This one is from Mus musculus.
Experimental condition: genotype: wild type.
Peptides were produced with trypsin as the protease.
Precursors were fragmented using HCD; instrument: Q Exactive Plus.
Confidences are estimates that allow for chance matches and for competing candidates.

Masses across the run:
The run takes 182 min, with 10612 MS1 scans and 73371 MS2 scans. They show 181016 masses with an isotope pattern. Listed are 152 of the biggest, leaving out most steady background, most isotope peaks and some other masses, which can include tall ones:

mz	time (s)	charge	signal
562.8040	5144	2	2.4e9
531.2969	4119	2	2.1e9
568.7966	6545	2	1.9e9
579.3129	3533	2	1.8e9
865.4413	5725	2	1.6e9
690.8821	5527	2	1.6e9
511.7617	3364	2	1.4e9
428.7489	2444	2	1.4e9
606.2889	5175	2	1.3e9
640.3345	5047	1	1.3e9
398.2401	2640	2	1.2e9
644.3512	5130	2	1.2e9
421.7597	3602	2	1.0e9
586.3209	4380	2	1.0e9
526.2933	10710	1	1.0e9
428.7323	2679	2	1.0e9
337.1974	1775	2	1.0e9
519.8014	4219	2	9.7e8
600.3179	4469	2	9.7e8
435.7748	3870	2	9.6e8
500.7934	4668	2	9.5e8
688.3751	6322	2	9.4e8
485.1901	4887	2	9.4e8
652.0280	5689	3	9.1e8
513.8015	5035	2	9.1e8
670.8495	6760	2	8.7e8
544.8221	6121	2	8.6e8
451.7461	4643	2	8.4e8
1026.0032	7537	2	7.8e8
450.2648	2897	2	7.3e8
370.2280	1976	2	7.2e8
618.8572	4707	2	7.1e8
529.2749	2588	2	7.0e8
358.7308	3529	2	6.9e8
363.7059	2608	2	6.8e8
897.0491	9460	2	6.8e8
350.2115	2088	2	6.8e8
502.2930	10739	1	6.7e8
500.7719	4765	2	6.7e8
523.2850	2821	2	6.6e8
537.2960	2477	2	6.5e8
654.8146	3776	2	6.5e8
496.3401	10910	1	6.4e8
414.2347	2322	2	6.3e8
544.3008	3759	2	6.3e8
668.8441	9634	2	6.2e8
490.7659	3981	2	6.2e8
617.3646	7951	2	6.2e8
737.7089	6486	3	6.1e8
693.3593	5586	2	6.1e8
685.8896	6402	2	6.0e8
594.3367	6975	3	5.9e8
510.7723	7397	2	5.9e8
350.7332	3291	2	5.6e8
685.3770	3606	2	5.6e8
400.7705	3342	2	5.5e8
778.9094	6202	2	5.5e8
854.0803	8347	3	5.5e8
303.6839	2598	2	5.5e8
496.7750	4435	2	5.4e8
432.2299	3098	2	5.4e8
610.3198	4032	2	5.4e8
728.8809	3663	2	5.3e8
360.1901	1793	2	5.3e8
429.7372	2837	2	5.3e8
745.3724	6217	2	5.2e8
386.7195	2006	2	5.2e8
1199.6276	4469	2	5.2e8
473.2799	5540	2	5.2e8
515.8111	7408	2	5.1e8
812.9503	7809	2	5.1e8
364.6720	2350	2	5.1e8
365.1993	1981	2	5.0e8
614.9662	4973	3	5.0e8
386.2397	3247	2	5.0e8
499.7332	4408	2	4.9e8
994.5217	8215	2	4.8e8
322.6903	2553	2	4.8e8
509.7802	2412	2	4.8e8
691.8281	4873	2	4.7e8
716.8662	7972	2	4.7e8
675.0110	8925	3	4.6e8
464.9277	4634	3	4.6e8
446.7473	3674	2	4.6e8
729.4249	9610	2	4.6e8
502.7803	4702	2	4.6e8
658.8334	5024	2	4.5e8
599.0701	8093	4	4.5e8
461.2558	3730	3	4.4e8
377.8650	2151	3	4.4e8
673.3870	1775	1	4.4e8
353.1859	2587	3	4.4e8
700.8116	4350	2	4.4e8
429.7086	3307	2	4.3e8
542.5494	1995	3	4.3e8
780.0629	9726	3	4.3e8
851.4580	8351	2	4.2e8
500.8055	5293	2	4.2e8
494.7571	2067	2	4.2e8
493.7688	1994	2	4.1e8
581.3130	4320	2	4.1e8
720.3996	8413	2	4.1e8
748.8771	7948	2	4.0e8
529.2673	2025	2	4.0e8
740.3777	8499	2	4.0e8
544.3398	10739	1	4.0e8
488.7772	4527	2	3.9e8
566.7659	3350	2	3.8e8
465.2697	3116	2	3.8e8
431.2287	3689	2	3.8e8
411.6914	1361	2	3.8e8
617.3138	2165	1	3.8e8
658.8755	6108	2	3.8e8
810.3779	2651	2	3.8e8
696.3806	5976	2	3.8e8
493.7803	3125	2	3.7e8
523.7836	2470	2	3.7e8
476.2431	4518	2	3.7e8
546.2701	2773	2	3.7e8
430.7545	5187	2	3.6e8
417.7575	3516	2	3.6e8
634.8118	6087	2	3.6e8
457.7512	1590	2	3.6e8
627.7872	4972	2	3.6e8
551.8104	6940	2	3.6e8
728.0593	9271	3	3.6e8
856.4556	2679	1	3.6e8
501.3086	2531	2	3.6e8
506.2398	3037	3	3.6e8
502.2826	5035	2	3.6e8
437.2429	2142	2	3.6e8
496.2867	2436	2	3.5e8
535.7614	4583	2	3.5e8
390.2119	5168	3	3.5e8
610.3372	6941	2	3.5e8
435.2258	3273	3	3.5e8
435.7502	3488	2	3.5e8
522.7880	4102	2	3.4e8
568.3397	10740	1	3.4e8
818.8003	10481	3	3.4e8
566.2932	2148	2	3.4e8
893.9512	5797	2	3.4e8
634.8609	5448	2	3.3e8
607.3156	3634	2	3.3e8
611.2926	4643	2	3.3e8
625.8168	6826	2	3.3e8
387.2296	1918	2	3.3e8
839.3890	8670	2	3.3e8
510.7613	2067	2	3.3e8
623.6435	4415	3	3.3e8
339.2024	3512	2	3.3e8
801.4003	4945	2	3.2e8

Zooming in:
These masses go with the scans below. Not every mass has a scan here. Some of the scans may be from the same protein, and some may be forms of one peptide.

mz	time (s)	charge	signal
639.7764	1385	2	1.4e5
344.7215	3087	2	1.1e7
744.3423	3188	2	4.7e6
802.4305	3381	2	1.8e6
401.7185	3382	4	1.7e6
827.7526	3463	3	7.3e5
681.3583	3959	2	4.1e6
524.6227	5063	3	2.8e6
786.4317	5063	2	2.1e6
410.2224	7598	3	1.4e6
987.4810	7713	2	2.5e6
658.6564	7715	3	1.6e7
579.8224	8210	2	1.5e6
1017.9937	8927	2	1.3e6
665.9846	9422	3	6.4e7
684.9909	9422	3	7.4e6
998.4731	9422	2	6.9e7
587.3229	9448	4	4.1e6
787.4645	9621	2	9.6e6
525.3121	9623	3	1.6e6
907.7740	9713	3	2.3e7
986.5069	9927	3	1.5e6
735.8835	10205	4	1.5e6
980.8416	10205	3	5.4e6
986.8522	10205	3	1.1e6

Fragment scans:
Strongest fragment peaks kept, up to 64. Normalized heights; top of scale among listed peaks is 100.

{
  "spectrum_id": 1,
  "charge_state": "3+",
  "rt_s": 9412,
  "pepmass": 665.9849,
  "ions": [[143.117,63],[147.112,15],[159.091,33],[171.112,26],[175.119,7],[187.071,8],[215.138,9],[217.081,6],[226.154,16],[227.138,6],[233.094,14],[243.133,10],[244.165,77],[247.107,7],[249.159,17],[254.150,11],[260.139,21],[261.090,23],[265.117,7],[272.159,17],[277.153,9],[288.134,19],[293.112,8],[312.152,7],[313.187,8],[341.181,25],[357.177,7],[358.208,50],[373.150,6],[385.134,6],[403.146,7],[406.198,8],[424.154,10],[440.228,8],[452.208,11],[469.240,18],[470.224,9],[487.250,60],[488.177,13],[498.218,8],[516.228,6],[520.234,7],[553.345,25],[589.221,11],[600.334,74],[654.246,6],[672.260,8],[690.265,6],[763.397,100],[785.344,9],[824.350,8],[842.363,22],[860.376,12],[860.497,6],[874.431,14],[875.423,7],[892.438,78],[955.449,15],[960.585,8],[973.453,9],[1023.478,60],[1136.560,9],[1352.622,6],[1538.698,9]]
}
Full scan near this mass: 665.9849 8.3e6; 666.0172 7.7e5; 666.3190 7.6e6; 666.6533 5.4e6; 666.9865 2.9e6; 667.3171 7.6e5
Best hit: GITWGEDTLMEYLENPK (99%)
Peaks accounted for: 143.117 = a2, 147.112 = y1, 159.091 = imm. W, 171.112 = b2, 187.071 = int(GE), 215.138 = int(IT), 217.081 = int(DT), 226.154 = y2-H2O, 227.138 = y2-NH3, 233.094 = int(ME-CO), 243.133 = int(LE), 244.165 = y2, 249.159 = int(YL-CO), 254.150 = b3-H2O, 260.139 = int(TW-CO), 261.090 = int(ME), 265.117 = int(EY-CO), 272.159 = b3, 277.153 = int(YL), 288.134 = int(TW), 293.112 = int(EY), 341.181 = y3-NH3, 357.177 = int(LEN), 358.208 = y3, 373.150 = int(WGE), 403.146 = int(GEDT), 406.198 = int(EYL), 424.154 = int(MEY), 440.228 = b4-H2O, 469.240 = y4-H2O, 470.224 = y4-NH3, 487.250 = y4, 488.177 = int(WGED), 600.334 = y5, 763.397 = y6, 842.363 = b8-H2O, 860.376 = b8, 874.431 = y7-H2O, 892.438 = y7, 955.449 = b9-H2O, 973.453 = b9, 1023.478 = y8, 1136.560 = y9, 1538.698 = y13

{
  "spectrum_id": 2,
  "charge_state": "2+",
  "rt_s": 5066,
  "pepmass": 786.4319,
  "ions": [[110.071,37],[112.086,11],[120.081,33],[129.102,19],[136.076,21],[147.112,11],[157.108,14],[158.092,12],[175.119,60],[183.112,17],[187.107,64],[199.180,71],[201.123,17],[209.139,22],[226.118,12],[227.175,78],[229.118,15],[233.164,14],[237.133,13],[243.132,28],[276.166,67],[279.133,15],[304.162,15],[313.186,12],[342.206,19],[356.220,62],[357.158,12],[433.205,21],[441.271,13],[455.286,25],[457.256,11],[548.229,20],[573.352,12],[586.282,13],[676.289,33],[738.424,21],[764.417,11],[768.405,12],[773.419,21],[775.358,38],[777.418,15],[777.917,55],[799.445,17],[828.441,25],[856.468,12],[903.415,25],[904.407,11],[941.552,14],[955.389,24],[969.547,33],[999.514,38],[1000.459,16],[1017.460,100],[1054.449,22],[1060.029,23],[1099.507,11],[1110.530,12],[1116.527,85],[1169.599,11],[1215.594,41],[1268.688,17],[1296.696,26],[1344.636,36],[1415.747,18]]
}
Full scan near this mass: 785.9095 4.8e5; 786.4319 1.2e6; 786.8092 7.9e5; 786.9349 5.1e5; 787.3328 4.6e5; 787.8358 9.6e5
Best hit: RFVAVPEGIPTETR (99%)
Peaks accounted for: 112.086 = imm. R-NH3, 120.081 = imm. F, 157.108 = y1-H2O, 158.092 = y1-NH3, 175.119 = y1, 276.166 = y2, 457.256 = b4-NH3, 573.352 = b5, 586.282 = y5-NH3, 773.419 = y7, 777.418 = precursor-H2O^2, 777.917 = precursor-NH3^2, 799.445 = b7, 856.468 = b8, 941.552 = a9, 969.547 = b9, 999.514 = y9, 1169.599 = y11, 1268.688 = y12, 1296.696 = b12, 1415.747 = y13
Likely interfering peptide: ILEVVNQVQDEER (2+, m/z 785.91): 227.175 = b2, 304.162 = y2, 356.220 = b3, 433.205 = y3, 455.286 = b4, 548.229 = y4, 676.289 = y5, 775.358 = y6, 903.415 = y7, 1017.460 = y8, 1116.527 = y9, 1215.594 = y10, 1344.636 = y11

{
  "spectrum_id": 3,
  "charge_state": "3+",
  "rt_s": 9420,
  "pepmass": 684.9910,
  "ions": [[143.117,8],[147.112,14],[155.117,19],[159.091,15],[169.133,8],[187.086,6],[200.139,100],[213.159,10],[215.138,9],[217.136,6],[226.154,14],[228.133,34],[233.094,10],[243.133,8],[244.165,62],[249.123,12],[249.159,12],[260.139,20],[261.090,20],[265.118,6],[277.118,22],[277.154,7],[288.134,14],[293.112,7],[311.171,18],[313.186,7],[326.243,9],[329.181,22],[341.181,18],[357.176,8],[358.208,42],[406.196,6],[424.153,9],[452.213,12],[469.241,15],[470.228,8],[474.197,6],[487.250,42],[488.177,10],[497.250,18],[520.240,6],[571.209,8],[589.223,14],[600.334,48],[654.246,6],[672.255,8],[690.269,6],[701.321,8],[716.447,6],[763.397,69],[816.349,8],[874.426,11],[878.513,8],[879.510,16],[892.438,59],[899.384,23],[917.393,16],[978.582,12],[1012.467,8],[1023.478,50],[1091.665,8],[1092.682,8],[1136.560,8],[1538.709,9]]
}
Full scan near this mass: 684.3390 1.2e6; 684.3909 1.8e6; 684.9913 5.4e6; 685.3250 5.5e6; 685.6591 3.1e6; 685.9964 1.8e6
Relative to scan 1, this peptide measures about 57.02 Da heavier. Shared peaks include that scan's y3, y4, y5, y6, y7, y8, y9 and y13. Shifted by that mass: scan 1's b2 to 228.133, b3 to 329.181, b8 to 917.393.
Best hit: [Carbamidomethyl]-GITWGEDTLMEYLENPK (70%)
Peaks accounted for: 147.112 = y1, 159.091 = imm. W, 200.139 = a2, 215.138 = int(IT), 226.154 = y2-H2O, 228.133 = b2, 233.094 = int(ME-CO), 243.133 = int(LE), 244.165 = y2, 249.159 = int(YL-CO), 260.139 = int(TW-CO), 261.090 = int(ME), 265.118 = int(EY-CO), 277.154 = int(YL), 288.134 = int(TW), 293.112 = int(EY), 311.171 = b3-H2O, 329.181 = b3, 341.181 = y3-NH3, 357.176 = int(LEN), 358.208 = y3, 406.196 = int(EYL), 424.153 = int(MEY), 469.241 = y4-H2O, 470.228 = y4-NH3, 474.197 = int(TWGE), 487.250 = y4, 488.177 = int(WGED), 497.250 = b4-H2O, 520.240 = int(YLEN), 600.334 = y5, 701.321 = b6, 763.397 = y6, 816.349 = b7, 874.426 = y7-H2O, 892.438 = y7, 899.384 = b8-H2O, 917.393 = b8, 1012.467 = b9-H2O, 1023.478 = y8, 1136.560 = y9, 1538.709 = y13

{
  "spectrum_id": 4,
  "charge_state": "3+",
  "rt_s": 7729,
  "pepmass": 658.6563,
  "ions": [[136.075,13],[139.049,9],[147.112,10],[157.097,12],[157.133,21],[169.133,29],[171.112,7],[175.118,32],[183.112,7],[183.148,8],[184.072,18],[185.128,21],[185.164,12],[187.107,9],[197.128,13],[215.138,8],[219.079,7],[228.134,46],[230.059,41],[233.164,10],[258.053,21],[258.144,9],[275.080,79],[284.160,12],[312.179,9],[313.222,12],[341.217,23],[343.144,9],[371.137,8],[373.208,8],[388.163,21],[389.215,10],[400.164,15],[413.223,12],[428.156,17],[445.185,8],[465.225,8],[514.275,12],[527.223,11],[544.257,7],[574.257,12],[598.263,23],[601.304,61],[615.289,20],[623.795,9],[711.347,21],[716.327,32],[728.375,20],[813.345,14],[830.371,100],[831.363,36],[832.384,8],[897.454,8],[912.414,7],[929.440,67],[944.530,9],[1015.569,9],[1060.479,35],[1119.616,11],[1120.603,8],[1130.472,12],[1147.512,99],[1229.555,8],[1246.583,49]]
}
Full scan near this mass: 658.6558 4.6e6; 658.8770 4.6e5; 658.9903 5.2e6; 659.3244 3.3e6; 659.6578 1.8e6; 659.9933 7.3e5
Best hit: C[Carbamidomethyl]NLGVAIVSMVNN[Deamidated]STTHR (99%)
Peaks accounted for: 157.097 = int(GV), 157.133 = int(AI-CO), 171.112 = int(LG), 175.118 = y1, 185.128 = int(AI), 187.107 = int(VS), 219.079 = int(SM), 228.134 = int(NL), 258.053 = b2-NH3, 275.080 = b2, 312.179 = y2, 341.217 = int(LGVA), 371.137 = b3-NH3, 388.163 = b3, 413.223 = y3, 428.156 = b4-NH3, 445.185 = b4, 465.225 = y8^2, 514.275 = y4, 527.223 = b5-NH3, 544.257 = b5, 574.257 = y10^2, 598.263 = b6-NH3, 601.304 = y5, 615.289 = b6, 623.795 = y11^2, 711.347 = b7-NH3, 716.327 = y6, 728.375 = b7, 813.345 = y7-NH3, 830.371 = y7, 897.454 = b9-NH3, 912.414 = y8-NH3, 929.440 = y8, 1060.479 = y9, 1130.472 = y10-NH3, 1147.512 = y10, 1229.555 = y11-NH3, 1246.583 = y11

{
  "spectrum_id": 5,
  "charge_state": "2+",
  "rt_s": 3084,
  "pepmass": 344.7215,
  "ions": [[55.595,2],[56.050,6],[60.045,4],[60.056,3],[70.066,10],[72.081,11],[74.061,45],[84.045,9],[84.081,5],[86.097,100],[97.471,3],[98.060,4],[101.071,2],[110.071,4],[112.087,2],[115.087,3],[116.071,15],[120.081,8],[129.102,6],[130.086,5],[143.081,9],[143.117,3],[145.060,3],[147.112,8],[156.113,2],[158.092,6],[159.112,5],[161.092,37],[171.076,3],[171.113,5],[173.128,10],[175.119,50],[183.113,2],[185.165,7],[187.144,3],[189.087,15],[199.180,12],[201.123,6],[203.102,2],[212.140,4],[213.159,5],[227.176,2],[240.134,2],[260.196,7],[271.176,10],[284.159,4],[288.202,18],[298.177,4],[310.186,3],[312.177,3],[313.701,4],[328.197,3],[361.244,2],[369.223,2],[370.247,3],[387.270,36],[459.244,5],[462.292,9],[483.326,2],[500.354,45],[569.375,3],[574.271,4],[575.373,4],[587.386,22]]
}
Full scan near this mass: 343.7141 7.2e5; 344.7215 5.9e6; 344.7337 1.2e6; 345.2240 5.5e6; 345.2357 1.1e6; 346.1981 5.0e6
Best hit: AAKVATK (80%)
Peaks accounted for: 72.081 = imm. V, 74.061 = imm. T, 84.081 = imm. K-NH3, 115.087 = a2, 129.102 = y1-H2O, 130.086 = y1-NH3, 143.081 = b2, 147.112 = y1, 201.123 = y4-NH3^2, 212.140 = b5-H2O^2, 271.176 = b3, 370.247 = b4

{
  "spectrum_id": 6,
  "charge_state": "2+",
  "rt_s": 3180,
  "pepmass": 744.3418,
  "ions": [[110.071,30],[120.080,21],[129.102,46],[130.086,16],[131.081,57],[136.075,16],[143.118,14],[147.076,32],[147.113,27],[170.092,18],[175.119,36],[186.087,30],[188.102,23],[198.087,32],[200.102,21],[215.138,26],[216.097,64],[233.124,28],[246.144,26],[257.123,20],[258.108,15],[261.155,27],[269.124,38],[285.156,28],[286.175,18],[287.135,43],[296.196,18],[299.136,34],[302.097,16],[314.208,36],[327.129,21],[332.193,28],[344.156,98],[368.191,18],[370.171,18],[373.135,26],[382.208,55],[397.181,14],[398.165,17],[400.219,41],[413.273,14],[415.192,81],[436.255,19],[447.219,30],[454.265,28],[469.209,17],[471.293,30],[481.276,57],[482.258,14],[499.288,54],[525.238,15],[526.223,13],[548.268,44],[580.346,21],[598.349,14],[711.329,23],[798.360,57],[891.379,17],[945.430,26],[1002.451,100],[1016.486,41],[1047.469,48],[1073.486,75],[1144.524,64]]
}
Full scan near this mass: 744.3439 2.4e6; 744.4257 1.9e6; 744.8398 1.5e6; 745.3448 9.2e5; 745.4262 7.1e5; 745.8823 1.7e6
Best hit: [Carbamidomethyl]-TGQAAGFSYTDANK (45%)
Peaks accounted for: 120.080 = imm. F, 129.102 = y1-H2O, 130.086 = y1-NH3, 131.081 = a1, 136.075 = imm. Y, 147.113 = y1, 186.087 = int(GQ), 188.102 = a2, 198.087 = b2-H2O, 200.102 = int(QA), 216.097 = b2, 257.123 = int(GQA), 261.155 = y2, 327.129 = b3-NH3, 332.193 = y3, 344.156 = b3, 397.181 = b4-H2O, 398.165 = b4-NH3, 415.192 = b4, 447.219 = y4, 525.238 = b6-H2O, 526.223 = b6-NH3, 548.268 = y5, 711.329 = y6, 798.360 = y7, 945.430 = y8, 1002.451 = y9, 1073.486 = y10, 1144.524 = y11

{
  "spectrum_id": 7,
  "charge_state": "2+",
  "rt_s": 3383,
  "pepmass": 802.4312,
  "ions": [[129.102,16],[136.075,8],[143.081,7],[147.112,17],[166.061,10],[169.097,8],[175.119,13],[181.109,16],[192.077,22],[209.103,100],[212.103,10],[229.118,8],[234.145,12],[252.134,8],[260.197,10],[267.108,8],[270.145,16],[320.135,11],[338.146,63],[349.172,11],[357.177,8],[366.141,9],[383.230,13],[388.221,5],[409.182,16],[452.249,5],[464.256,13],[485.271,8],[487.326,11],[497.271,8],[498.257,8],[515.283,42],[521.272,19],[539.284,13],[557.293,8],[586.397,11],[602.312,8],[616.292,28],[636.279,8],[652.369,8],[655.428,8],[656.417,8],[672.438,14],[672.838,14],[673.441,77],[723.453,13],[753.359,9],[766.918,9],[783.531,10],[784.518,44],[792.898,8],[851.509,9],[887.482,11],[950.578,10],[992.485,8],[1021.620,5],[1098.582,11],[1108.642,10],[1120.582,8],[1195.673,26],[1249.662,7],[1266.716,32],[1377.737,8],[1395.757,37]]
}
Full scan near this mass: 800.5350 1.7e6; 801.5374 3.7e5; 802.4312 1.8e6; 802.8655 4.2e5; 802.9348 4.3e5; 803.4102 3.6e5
Best hit: AHEASSAVQHVNLLK (99%)
Peaks accounted for: 129.102 = y1-H2O, 147.112 = y1, 181.109 = a2, 209.103 = b2, 260.197 = y2, 267.108 = int(HE), 320.135 = b3-H2O, 338.146 = b3, 409.182 = b4, 487.326 = y4, 586.397 = y5, 616.292 = b12^2, 636.279 = b7-H2O, 672.838 = b13^2, 723.453 = y6, 753.359 = b8, 766.918 = y14^2, 851.509 = y7, 950.578 = y8, 1021.620 = y9, 1108.642 = y10, 1195.673 = y11, 1266.716 = y12, 1377.737 = y13-H2O, 1395.757 = y13

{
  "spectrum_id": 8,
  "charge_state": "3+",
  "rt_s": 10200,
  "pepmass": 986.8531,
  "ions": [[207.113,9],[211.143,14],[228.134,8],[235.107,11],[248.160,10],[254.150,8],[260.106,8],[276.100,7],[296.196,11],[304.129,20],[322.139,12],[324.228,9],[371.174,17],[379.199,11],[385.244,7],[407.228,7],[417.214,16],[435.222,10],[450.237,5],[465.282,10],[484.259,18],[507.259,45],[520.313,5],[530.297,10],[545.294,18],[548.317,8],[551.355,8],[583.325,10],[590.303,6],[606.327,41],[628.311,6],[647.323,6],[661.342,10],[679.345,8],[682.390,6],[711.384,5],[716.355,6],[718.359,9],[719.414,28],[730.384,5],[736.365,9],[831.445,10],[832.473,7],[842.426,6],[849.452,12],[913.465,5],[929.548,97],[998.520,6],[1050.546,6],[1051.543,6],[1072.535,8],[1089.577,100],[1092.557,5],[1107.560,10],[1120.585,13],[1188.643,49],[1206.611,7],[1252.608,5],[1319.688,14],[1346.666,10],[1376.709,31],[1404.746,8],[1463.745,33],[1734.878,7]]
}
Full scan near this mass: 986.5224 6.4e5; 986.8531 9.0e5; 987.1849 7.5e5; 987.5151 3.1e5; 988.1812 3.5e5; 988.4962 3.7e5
Best hit: YASILMGISNGVGTLSGM[Oxidation]VC[Carbamidomethyl]PIIVGAMTK with an M+2 precursor (90%)
Peaks accounted for: 207.113 = a2, 211.143 = int(PI), 228.134 = int(VGA), 235.107 = b2, 248.160 = y2, 260.106 = int(VC[Carbamidomethyl]), 304.129 = b3-H2O, 322.139 = b3, 324.228 = int(PII), 371.174 = int(C[Carbamidomethyl]PI), 379.199 = y3, 385.244 = int(ASIL), 407.228 = a4, 417.214 = b4-H2O, 435.222 = b4, 450.237 = y4, 465.282 = y9^2, 484.259 = int(C[Carbamidomethyl]PII), 507.259 = y5, 530.297 = b5-H2O, 545.294 = y10^2, 551.355 = int(PIIVGA), 606.327 = y6, 661.342 = b6-H2O, 679.345 = b6, 718.359 = b7-H2O, 719.414 = y7, 736.365 = b7, 831.445 = b8-H2O, 849.452 = b8, 929.548 = y9, 1089.577 = y10, 1107.560 = b11, 1188.643 = y11, 1206.611 = b12, 1346.666 = b14-H2O

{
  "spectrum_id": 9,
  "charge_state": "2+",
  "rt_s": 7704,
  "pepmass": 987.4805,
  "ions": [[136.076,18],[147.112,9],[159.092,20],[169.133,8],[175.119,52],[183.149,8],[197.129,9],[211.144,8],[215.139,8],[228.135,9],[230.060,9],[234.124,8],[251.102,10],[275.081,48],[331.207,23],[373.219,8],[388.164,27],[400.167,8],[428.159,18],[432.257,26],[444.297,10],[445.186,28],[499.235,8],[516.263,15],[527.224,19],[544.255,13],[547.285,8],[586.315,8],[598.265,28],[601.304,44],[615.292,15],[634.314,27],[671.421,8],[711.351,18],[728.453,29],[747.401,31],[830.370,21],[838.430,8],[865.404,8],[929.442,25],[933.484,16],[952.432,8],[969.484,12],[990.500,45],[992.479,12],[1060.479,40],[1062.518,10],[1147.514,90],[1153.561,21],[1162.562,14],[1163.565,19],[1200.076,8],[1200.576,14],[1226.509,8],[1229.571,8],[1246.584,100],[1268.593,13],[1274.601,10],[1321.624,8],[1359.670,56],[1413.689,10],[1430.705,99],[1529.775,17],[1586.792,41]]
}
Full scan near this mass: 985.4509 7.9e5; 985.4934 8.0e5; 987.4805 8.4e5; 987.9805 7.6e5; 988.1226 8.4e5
Same neutral mass as scan 4, at another charge and at about the same time. Recurring here: that scan's b6, y1, y5, y7, y8, y9, y10 and y11.
Best hit: C[Carbamidomethyl]NLGVAIVSMVNN[Deamidated]STTHR (95%)
Peaks accounted for: 175.119 = y1, 228.135 = int(NL), 275.081 = b2, 388.164 = b3, 428.159 = b4-NH3, 445.186 = b4, 516.263 = a5, 527.224 = b5-NH3, 544.255 = b5, 598.265 = b6-NH3, 601.304 = y5, 615.292 = b6, 711.351 = b7-NH3, 830.370 = y7, 929.442 = y8, 1060.479 = y9, 1147.514 = y10, 1246.584 = y11, 1359.670 = y12, 1413.689 = y13-NH3, 1430.705 = y13, 1529.775 = y14, 1586.792 = y15

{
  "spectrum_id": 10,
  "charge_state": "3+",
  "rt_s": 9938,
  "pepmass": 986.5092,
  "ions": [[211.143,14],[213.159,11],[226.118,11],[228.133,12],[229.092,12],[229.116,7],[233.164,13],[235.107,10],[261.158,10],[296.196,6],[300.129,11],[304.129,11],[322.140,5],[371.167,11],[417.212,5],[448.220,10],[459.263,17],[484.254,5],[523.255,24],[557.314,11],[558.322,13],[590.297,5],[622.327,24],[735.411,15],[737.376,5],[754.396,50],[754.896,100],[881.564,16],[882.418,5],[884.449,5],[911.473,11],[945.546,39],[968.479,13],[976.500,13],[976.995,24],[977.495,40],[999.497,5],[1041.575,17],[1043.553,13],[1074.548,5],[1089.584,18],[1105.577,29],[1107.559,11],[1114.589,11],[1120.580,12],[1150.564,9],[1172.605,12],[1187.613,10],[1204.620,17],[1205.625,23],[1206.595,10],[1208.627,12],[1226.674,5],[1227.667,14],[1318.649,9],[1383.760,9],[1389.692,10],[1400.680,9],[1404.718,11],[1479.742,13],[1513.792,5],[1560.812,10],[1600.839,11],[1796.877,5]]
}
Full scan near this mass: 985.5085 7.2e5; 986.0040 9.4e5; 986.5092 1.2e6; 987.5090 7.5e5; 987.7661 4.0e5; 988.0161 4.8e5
Best hit: YASILMGISNGVGTLSGMVC[Carbamidomethyl]PIIVGAM[Oxidation]TK with an M+1 precursor (80%); YASILMGISDGVGTLSGMVC[Carbamidomethyl]PIIVGAM[Oxidation]TK (10%)
Fragments explained for the first candidate: 228.133 = int(VGA), 235.107 = b2, 304.129 = b3-H2O, 322.140 = b3, 417.212 = b4-H2O, 448.220 = y4-H2O, 523.255 = y5, 558.322 = y6-CH4SO, 622.327 = y6, 735.411 = y7, 945.546 = y9, 1041.575 = y10-CH4SO, 1105.577 = y10, 1107.559 = b11, 1187.613 = y11-NH3, 1204.620 = y11, 1205.625 = y11+i, 1206.595 = b12, 1318.649 = y12-NH3, 1479.742 = y14

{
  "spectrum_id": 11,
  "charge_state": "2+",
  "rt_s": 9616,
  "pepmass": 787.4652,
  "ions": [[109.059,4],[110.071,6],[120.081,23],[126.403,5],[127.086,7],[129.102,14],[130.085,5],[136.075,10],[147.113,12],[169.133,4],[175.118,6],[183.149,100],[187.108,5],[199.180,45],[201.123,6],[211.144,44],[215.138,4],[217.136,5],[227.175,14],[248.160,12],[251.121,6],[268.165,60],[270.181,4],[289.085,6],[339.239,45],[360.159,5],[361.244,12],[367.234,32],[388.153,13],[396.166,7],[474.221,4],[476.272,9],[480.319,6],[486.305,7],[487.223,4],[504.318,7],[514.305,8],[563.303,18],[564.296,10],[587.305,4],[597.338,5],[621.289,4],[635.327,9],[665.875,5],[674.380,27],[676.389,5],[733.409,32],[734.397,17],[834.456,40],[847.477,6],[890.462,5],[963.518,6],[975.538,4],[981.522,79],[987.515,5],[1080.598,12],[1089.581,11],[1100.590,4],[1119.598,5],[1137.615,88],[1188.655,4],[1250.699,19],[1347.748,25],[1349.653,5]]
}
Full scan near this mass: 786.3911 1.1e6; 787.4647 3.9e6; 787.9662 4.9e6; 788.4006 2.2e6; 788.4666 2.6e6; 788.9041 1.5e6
Best hit: LIPLGVFTGLSN[Deamidated]LTK (99%)
Peaks accounted for: 120.081 = imm. F, 129.102 = y1-H2O, 130.085 = y1-NH3, 147.113 = y1, 183.149 = int(IP-CO), 199.180 = a2, 201.123 = int(LS), 211.144 = int(IP), 215.138 = int(LT), 227.175 = b2, 248.160 = y2, 268.165 = int(PLG), 270.181 = int(LGV), 361.244 = y3, 367.234 = int(PLGV), 476.272 = y4, 514.305 = int(PLGVF), 563.303 = y5, 674.380 = y13^2, 676.389 = y6, 733.409 = y7, 834.456 = y8, 963.518 = y9-H2O, 981.522 = y9, 1080.598 = y10, 1119.598 = y11-H2O, 1137.615 = y11, 1250.699 = y12, 1347.748 = y13

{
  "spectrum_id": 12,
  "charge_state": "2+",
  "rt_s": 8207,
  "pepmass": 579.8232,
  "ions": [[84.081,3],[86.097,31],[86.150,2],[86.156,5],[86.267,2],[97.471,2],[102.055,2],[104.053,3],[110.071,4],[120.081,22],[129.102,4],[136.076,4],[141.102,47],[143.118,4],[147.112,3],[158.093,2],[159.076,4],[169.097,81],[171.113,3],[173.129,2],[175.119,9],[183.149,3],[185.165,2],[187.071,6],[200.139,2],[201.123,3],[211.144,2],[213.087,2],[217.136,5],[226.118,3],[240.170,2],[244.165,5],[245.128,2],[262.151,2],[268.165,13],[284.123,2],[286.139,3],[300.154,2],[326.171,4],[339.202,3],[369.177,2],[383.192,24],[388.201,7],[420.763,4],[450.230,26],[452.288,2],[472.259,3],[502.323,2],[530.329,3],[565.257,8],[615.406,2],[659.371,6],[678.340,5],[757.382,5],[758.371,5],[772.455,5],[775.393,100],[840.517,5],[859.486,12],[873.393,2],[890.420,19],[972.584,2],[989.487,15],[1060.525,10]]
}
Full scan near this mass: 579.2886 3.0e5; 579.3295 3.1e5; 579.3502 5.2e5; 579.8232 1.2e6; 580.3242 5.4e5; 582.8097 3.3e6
Best hit: DALSLEEILR (99%)
Peaks accounted for: 86.097 = imm. L/I, 102.055 = imm. E, 158.093 = y1-NH3, 159.076 = a2, 175.119 = y1, 187.071 = b2, 300.154 = b3, 369.177 = b4-H2O, 530.329 = y4, 659.371 = y5, 772.455 = y6, 859.486 = y7

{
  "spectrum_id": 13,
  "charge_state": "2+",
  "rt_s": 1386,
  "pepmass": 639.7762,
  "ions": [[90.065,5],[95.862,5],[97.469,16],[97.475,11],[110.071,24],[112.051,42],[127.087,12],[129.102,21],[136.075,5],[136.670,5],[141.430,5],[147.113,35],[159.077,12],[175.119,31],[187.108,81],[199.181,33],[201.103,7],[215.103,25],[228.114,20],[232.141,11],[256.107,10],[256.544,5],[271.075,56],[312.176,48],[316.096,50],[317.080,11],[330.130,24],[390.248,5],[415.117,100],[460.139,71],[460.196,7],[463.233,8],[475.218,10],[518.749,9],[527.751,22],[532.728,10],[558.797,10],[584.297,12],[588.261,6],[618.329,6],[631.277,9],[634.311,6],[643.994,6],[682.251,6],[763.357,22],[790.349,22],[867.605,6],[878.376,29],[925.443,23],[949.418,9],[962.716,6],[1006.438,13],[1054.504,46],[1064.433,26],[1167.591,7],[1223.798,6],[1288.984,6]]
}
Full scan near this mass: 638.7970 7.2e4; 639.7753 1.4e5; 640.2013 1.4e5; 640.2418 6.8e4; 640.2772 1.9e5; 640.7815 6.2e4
Best hit: DVDADEEDSRK (99%)
Peaks accounted for: 129.102 = y1-H2O, 147.113 = y1, 187.108 = a2, 215.103 = b2, 330.130 = b3, 390.248 = y3, 475.218 = y8^2, 532.728 = y9^2, 634.311 = y5, 763.357 = y6, 878.376 = y7, 949.418 = y8, 1064.433 = y9

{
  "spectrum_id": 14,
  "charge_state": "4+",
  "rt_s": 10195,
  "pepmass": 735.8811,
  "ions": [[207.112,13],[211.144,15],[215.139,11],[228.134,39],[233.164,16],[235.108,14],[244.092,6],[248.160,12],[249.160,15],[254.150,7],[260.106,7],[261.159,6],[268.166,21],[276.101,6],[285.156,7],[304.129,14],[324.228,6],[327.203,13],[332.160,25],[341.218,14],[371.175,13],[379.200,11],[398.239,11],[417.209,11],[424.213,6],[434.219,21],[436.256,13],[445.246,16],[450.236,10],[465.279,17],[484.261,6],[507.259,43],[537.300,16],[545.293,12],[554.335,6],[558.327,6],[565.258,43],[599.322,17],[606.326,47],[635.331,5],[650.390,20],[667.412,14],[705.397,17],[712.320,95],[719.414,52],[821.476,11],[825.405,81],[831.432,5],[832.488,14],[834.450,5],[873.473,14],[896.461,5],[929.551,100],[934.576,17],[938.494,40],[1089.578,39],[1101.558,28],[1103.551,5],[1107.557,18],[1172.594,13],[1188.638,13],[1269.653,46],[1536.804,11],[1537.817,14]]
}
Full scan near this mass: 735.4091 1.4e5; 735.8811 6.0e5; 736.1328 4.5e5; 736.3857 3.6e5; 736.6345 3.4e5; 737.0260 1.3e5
Best hit: YASILMGISNGVGTLSGMVC[Carbamidomethyl]PIIVGAMTK (85%); YASILMGISNGVGTLSGMVC[Carbamidomethyl]PLIVGAMTK (5%)
The I/L forms fit the peaks equally well.
Fragments explained for the first candidate: 207.112 = a2, 228.134 = int(VGA), 235.108 = b2, 248.160 = y2, 260.106 = int(GAM), 276.101 = int(SGM), 304.129 = b3-H2O, 324.228 = int(PII), 341.218 = int(IVGA), 371.175 = int(C[Carbamidomethyl]PI), 379.200 = y3, 417.209 = b4-H2O, 445.246 = int(SILM), 450.236 = y4, 465.279 = y9^2, 484.261 = int(C[Carbamidomethyl]PII), 507.259 = y5, 545.293 = y10^2, 606.326 = y6, 719.414 = y7, 831.432 = b8-H2O, 832.488 = y8, 929.551 = y9, 1089.578 = y10, 1107.557 = b11, 1188.638 = y11

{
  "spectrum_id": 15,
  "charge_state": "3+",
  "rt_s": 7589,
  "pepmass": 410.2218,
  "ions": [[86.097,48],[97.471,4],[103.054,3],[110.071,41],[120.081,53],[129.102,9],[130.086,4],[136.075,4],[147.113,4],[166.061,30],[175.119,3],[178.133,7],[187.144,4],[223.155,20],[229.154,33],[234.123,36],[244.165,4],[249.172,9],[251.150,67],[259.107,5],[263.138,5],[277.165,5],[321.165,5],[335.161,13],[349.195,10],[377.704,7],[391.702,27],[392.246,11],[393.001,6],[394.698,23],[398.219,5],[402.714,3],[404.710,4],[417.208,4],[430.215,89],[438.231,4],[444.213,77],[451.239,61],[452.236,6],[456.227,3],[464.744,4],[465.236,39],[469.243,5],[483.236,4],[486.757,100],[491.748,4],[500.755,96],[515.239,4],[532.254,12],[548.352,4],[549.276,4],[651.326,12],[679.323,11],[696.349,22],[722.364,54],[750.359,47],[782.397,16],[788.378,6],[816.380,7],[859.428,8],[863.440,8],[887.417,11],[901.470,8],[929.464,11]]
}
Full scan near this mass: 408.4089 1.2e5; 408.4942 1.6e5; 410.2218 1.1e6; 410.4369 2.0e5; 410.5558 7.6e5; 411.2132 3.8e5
Best hit: unidentified

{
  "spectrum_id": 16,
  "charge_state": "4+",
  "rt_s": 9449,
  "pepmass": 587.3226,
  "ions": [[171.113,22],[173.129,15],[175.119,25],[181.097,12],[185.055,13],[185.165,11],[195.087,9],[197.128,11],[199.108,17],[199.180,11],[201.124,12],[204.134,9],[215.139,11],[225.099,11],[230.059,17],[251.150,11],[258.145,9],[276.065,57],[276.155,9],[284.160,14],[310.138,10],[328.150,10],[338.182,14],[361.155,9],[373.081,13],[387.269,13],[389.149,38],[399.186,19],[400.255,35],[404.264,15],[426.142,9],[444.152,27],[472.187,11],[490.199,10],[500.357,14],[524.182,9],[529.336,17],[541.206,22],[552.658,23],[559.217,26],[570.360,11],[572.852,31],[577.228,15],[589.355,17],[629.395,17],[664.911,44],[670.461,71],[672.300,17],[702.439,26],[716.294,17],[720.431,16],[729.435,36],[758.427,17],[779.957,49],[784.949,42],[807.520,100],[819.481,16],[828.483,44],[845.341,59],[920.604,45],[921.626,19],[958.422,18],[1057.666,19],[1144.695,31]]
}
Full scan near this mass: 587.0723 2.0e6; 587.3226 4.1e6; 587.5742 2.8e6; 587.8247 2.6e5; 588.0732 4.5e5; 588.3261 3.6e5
Best hit: C[Carbamidomethyl]N[Deamidated]LTSIPTEALSHLHGLIVLR with an M+1 precursor (90%)
Peaks accounted for: 171.113 = int(GL), 173.129 = int(SI-CO), 175.119 = y1, 181.097 = int(PT-H2O), 195.087 = int(HG), 197.128 = int(LT-H2O), 199.108 = int(PT), 201.124 = int(SI), 215.139 = int(LT), 225.099 = int(SH), 251.150 = int(HL), 276.065 = b2, 310.138 = int(PTE-H2O), 328.150 = int(PTE), 338.182 = int(LSH), 361.155 = a3, 387.269 = y3, 389.149 = b3, 399.186 = int(PTEA), 404.264 = y7^2, 472.187 = b4-H2O, 490.199 = b4, 500.357 = y4, 529.336 = y9^2, 552.658 = y15^3, 559.217 = b5-H2O, 572.852 = y10^2, 577.228 = b5, 629.395 = y11^2, 664.911 = y12^2, 670.461 = y6, 672.300 = b6-H2O, 720.431 = y13-H2O^2, 729.435 = y13^2, 779.957 = y14^2, 807.520 = y7, 819.481 = y15-H2O^2, 828.483 = y15^2, 920.604 = y8, 1057.666 = y9, 1144.695 = y10

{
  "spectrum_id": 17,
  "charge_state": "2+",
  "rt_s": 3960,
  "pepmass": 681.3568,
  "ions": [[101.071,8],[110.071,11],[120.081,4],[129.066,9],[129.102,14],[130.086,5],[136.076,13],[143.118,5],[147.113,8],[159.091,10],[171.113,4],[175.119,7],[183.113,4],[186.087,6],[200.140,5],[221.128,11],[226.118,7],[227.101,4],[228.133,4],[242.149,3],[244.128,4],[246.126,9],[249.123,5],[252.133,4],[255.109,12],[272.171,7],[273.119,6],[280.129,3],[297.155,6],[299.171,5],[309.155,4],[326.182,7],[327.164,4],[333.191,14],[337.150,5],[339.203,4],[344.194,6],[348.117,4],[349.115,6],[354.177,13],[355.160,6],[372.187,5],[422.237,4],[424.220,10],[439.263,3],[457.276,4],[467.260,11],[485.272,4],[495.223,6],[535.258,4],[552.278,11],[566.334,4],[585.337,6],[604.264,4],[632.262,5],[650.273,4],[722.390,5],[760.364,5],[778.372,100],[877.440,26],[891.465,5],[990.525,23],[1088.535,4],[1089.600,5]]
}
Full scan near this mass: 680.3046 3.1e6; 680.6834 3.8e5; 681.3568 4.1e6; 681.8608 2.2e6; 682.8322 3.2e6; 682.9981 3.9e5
Best hit: GAGSVLVPEQGGYK (99%)
Peaks accounted for: 101.071 = a2, 129.066 = b2, 129.102 = y1-H2O, 130.086 = y1-NH3, 136.076 = imm. Y, 147.113 = y1, 186.087 = b3, 226.118 = int(GSV-H2O), 227.101 = int(PE), 244.128 = int(GSV), 255.109 = b4-H2O, 273.119 = b4, 337.150 = int(PEQ-H2O), 344.194 = a5, 354.177 = b5-H2O, 355.160 = int(PEQ), 372.187 = b5, 424.220 = y4, 457.276 = a6, 467.260 = b6-H2O, 485.272 = b6, 552.278 = y5, 566.334 = b7-H2O, 632.262 = int(PEQGGY), 760.364 = y7-H2O, 778.372 = y7, 877.440 = y8, 990.525 = y9, 1089.600 = y10

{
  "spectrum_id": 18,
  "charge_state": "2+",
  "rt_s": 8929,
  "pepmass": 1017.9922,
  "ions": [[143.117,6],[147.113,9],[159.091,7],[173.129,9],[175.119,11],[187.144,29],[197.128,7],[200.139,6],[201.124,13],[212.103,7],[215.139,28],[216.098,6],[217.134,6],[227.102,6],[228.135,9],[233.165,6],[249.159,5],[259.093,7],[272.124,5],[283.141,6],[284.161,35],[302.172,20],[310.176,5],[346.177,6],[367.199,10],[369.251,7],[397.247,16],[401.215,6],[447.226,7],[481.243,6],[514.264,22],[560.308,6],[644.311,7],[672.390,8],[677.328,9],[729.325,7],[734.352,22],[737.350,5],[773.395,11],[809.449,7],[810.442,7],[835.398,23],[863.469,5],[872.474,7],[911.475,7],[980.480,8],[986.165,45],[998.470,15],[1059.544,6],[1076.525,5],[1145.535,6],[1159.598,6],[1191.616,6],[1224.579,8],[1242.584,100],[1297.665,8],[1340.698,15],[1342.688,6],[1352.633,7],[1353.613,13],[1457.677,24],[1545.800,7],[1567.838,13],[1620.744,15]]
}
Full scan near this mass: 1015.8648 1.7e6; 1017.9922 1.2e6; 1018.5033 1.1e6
Best hit: TLSLYSQPFYTGYFGYK (99%)
Peaks accounted for: 147.113 = y1, 173.129 = int(LS-CO), 187.144 = a2, 197.128 = b2-H2O, 201.124 = int(LS), 215.139 = b2, 216.098 = int(SQ), 284.161 = b3-H2O, 302.172 = b3, 310.176 = y2, 367.199 = y3, 397.247 = b4-H2O, 514.264 = y4, 560.308 = b5-H2O, 677.328 = y5, 729.325 = int(PFYTGY), 734.352 = y6, 835.398 = y7, 998.470 = y8, 1145.535 = y9, 1224.579 = y10-H2O, 1242.584 = y10, 1352.633 = y11-H2O, 1353.613 = y11-NH3, 1457.677 = y12, 1620.744 = y13

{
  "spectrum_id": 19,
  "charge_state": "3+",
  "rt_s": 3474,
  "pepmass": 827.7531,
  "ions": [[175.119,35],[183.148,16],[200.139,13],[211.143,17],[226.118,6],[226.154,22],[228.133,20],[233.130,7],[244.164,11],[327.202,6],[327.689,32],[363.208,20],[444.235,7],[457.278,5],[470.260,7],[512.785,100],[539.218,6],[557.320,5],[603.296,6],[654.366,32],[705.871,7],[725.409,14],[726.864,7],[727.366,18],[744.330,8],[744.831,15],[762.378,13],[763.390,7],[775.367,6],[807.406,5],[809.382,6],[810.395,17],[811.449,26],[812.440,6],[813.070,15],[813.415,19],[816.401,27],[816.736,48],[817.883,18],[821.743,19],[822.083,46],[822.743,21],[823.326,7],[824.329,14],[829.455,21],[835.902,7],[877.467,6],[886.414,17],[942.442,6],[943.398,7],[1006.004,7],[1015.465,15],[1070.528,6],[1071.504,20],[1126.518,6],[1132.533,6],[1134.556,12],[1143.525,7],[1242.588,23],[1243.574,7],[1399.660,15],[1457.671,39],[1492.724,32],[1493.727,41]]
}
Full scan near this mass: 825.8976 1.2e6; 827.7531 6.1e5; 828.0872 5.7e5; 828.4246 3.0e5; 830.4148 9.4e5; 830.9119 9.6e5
Best hit: [Carbamidomethyl]-RQEGAETLELSADGRPVTTHTR (35%)
Peaks accounted for: 175.119 = y1, 512.785 = y9^2, 705.871 = y13^2, 811.449 = y7, 821.743 = precursor-H2O^3, 822.083 = precursor-NH3^3, 835.902 = b15^2, 877.467 = y16^2, 942.442 = b8, 1006.004 = y19^2, 1070.528 = y20^2, 1071.504 = b9, 1134.556 = y21^2, 1457.671 = b13

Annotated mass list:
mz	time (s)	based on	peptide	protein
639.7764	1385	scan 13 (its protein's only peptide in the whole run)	DVDADEEDSRK	Eif2s2 (rests on one peptide)
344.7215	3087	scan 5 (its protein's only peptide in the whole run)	AAKVATK (uncertain)	Phf3, if the peptide is right (rests on one peptide)
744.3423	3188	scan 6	[Carbamidomethyl]-TGQAAGFSYTDANK (only a guess)	Cycs, if the peptide is right
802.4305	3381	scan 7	AHEASSAVQHVNLLK	Traf3
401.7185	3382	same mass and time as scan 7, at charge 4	AHEASSAVQHVNLLK	Traf3
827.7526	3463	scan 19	[Carbamidomethyl]-RQEGAETLELSADGRPVTTHTR (only a guess)	Slc17a7, if the peptide is right
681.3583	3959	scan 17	GAGSVLVPEQGGYK	Traf3
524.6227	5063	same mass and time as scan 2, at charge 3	RFVAVPEGIPTETR	Lingo1
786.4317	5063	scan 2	RFVAVPEGIPTETR	Lingo1
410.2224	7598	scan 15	unlabelled	-
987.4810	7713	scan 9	C[Carbamidomethyl]NLGVAIVSMVNN[Deamidated]STTHR	Slc17a7
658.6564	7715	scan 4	C[Carbamidomethyl]NLGVAIVSMVNN[Deamidated]STTHR	Slc17a7
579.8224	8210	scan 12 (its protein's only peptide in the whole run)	DALSLEEILR	Spire1 (rests on one peptide)
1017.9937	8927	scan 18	TLSLYSQPFYTGYFGYK	Traf3
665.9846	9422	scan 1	GITWGEDTLMEYLENPK	Cycs
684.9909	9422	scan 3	[Carbamidomethyl]-GITWGEDTLMEYLENPK (uncertain)	Cycs, if the peptide is right
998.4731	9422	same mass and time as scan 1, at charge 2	GITWGEDTLMEYLENPK	Cycs
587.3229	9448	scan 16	C[Carbamidomethyl]N[Deamidated]LTSIPTEALSHLHGLIVLR with an M+1 precursor	Lingo1
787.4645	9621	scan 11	LIPLGVFTGLSN[Deamidated]LTK	Lingo1
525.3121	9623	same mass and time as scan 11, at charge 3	LIPLGVFTGLSN[Deamidated]LTK	Lingo1
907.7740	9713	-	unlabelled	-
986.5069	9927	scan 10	YASILMGISNGVGTLSGMVC[Carbamidomethyl]PIIVGAM[Oxidation]TK with an M+1 precursor (uncertain)	Slc17a7 (or a close relative), if the peptide is right
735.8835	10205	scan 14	YASILMGISNGVGTLSGMVC[Carbamidomethyl]PIIVGAMTK	Slc17a7 (or a close relative)
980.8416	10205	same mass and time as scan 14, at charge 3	YASILMGISNGVGTLSGMVC[Carbamidomethyl]PIIVGAMTK	Slc17a7 (or a close relative)
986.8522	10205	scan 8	YASILMGISNGVGTLSGM[Oxidation]VC[Carbamidomethyl]PIIVGAMTK with an M+2 precursor	Slc17a7 (or a close relative)

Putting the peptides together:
- Scans 2, 11 and 16: 3 peptides of Leucine-rich repeat and immunoglobulin-like domain-containing nogo receptor-interacting protein 1 (Lingo1, Q9D1T0). These scans cover residues 55-68, 127-141 and 195-215 of its 614 residues.
- Scans 4, 8, 9 and 14: 2 peptides of Vesicular glutamate transporter 1 (Slc17a7, Q3TXX4). These scans cover residues 81-98 and 433-461 of its 560 residues. 1 of the peptides could also come from a close relative. Scans 10 and 19 may belong here too.
- Scans 7, 17 and 18: 3 peptides of TNF receptor-associated factor 3 (Traf3, Q60803). These scans cover residues 26-39, 249-263 and 436-452 of its 567 residues.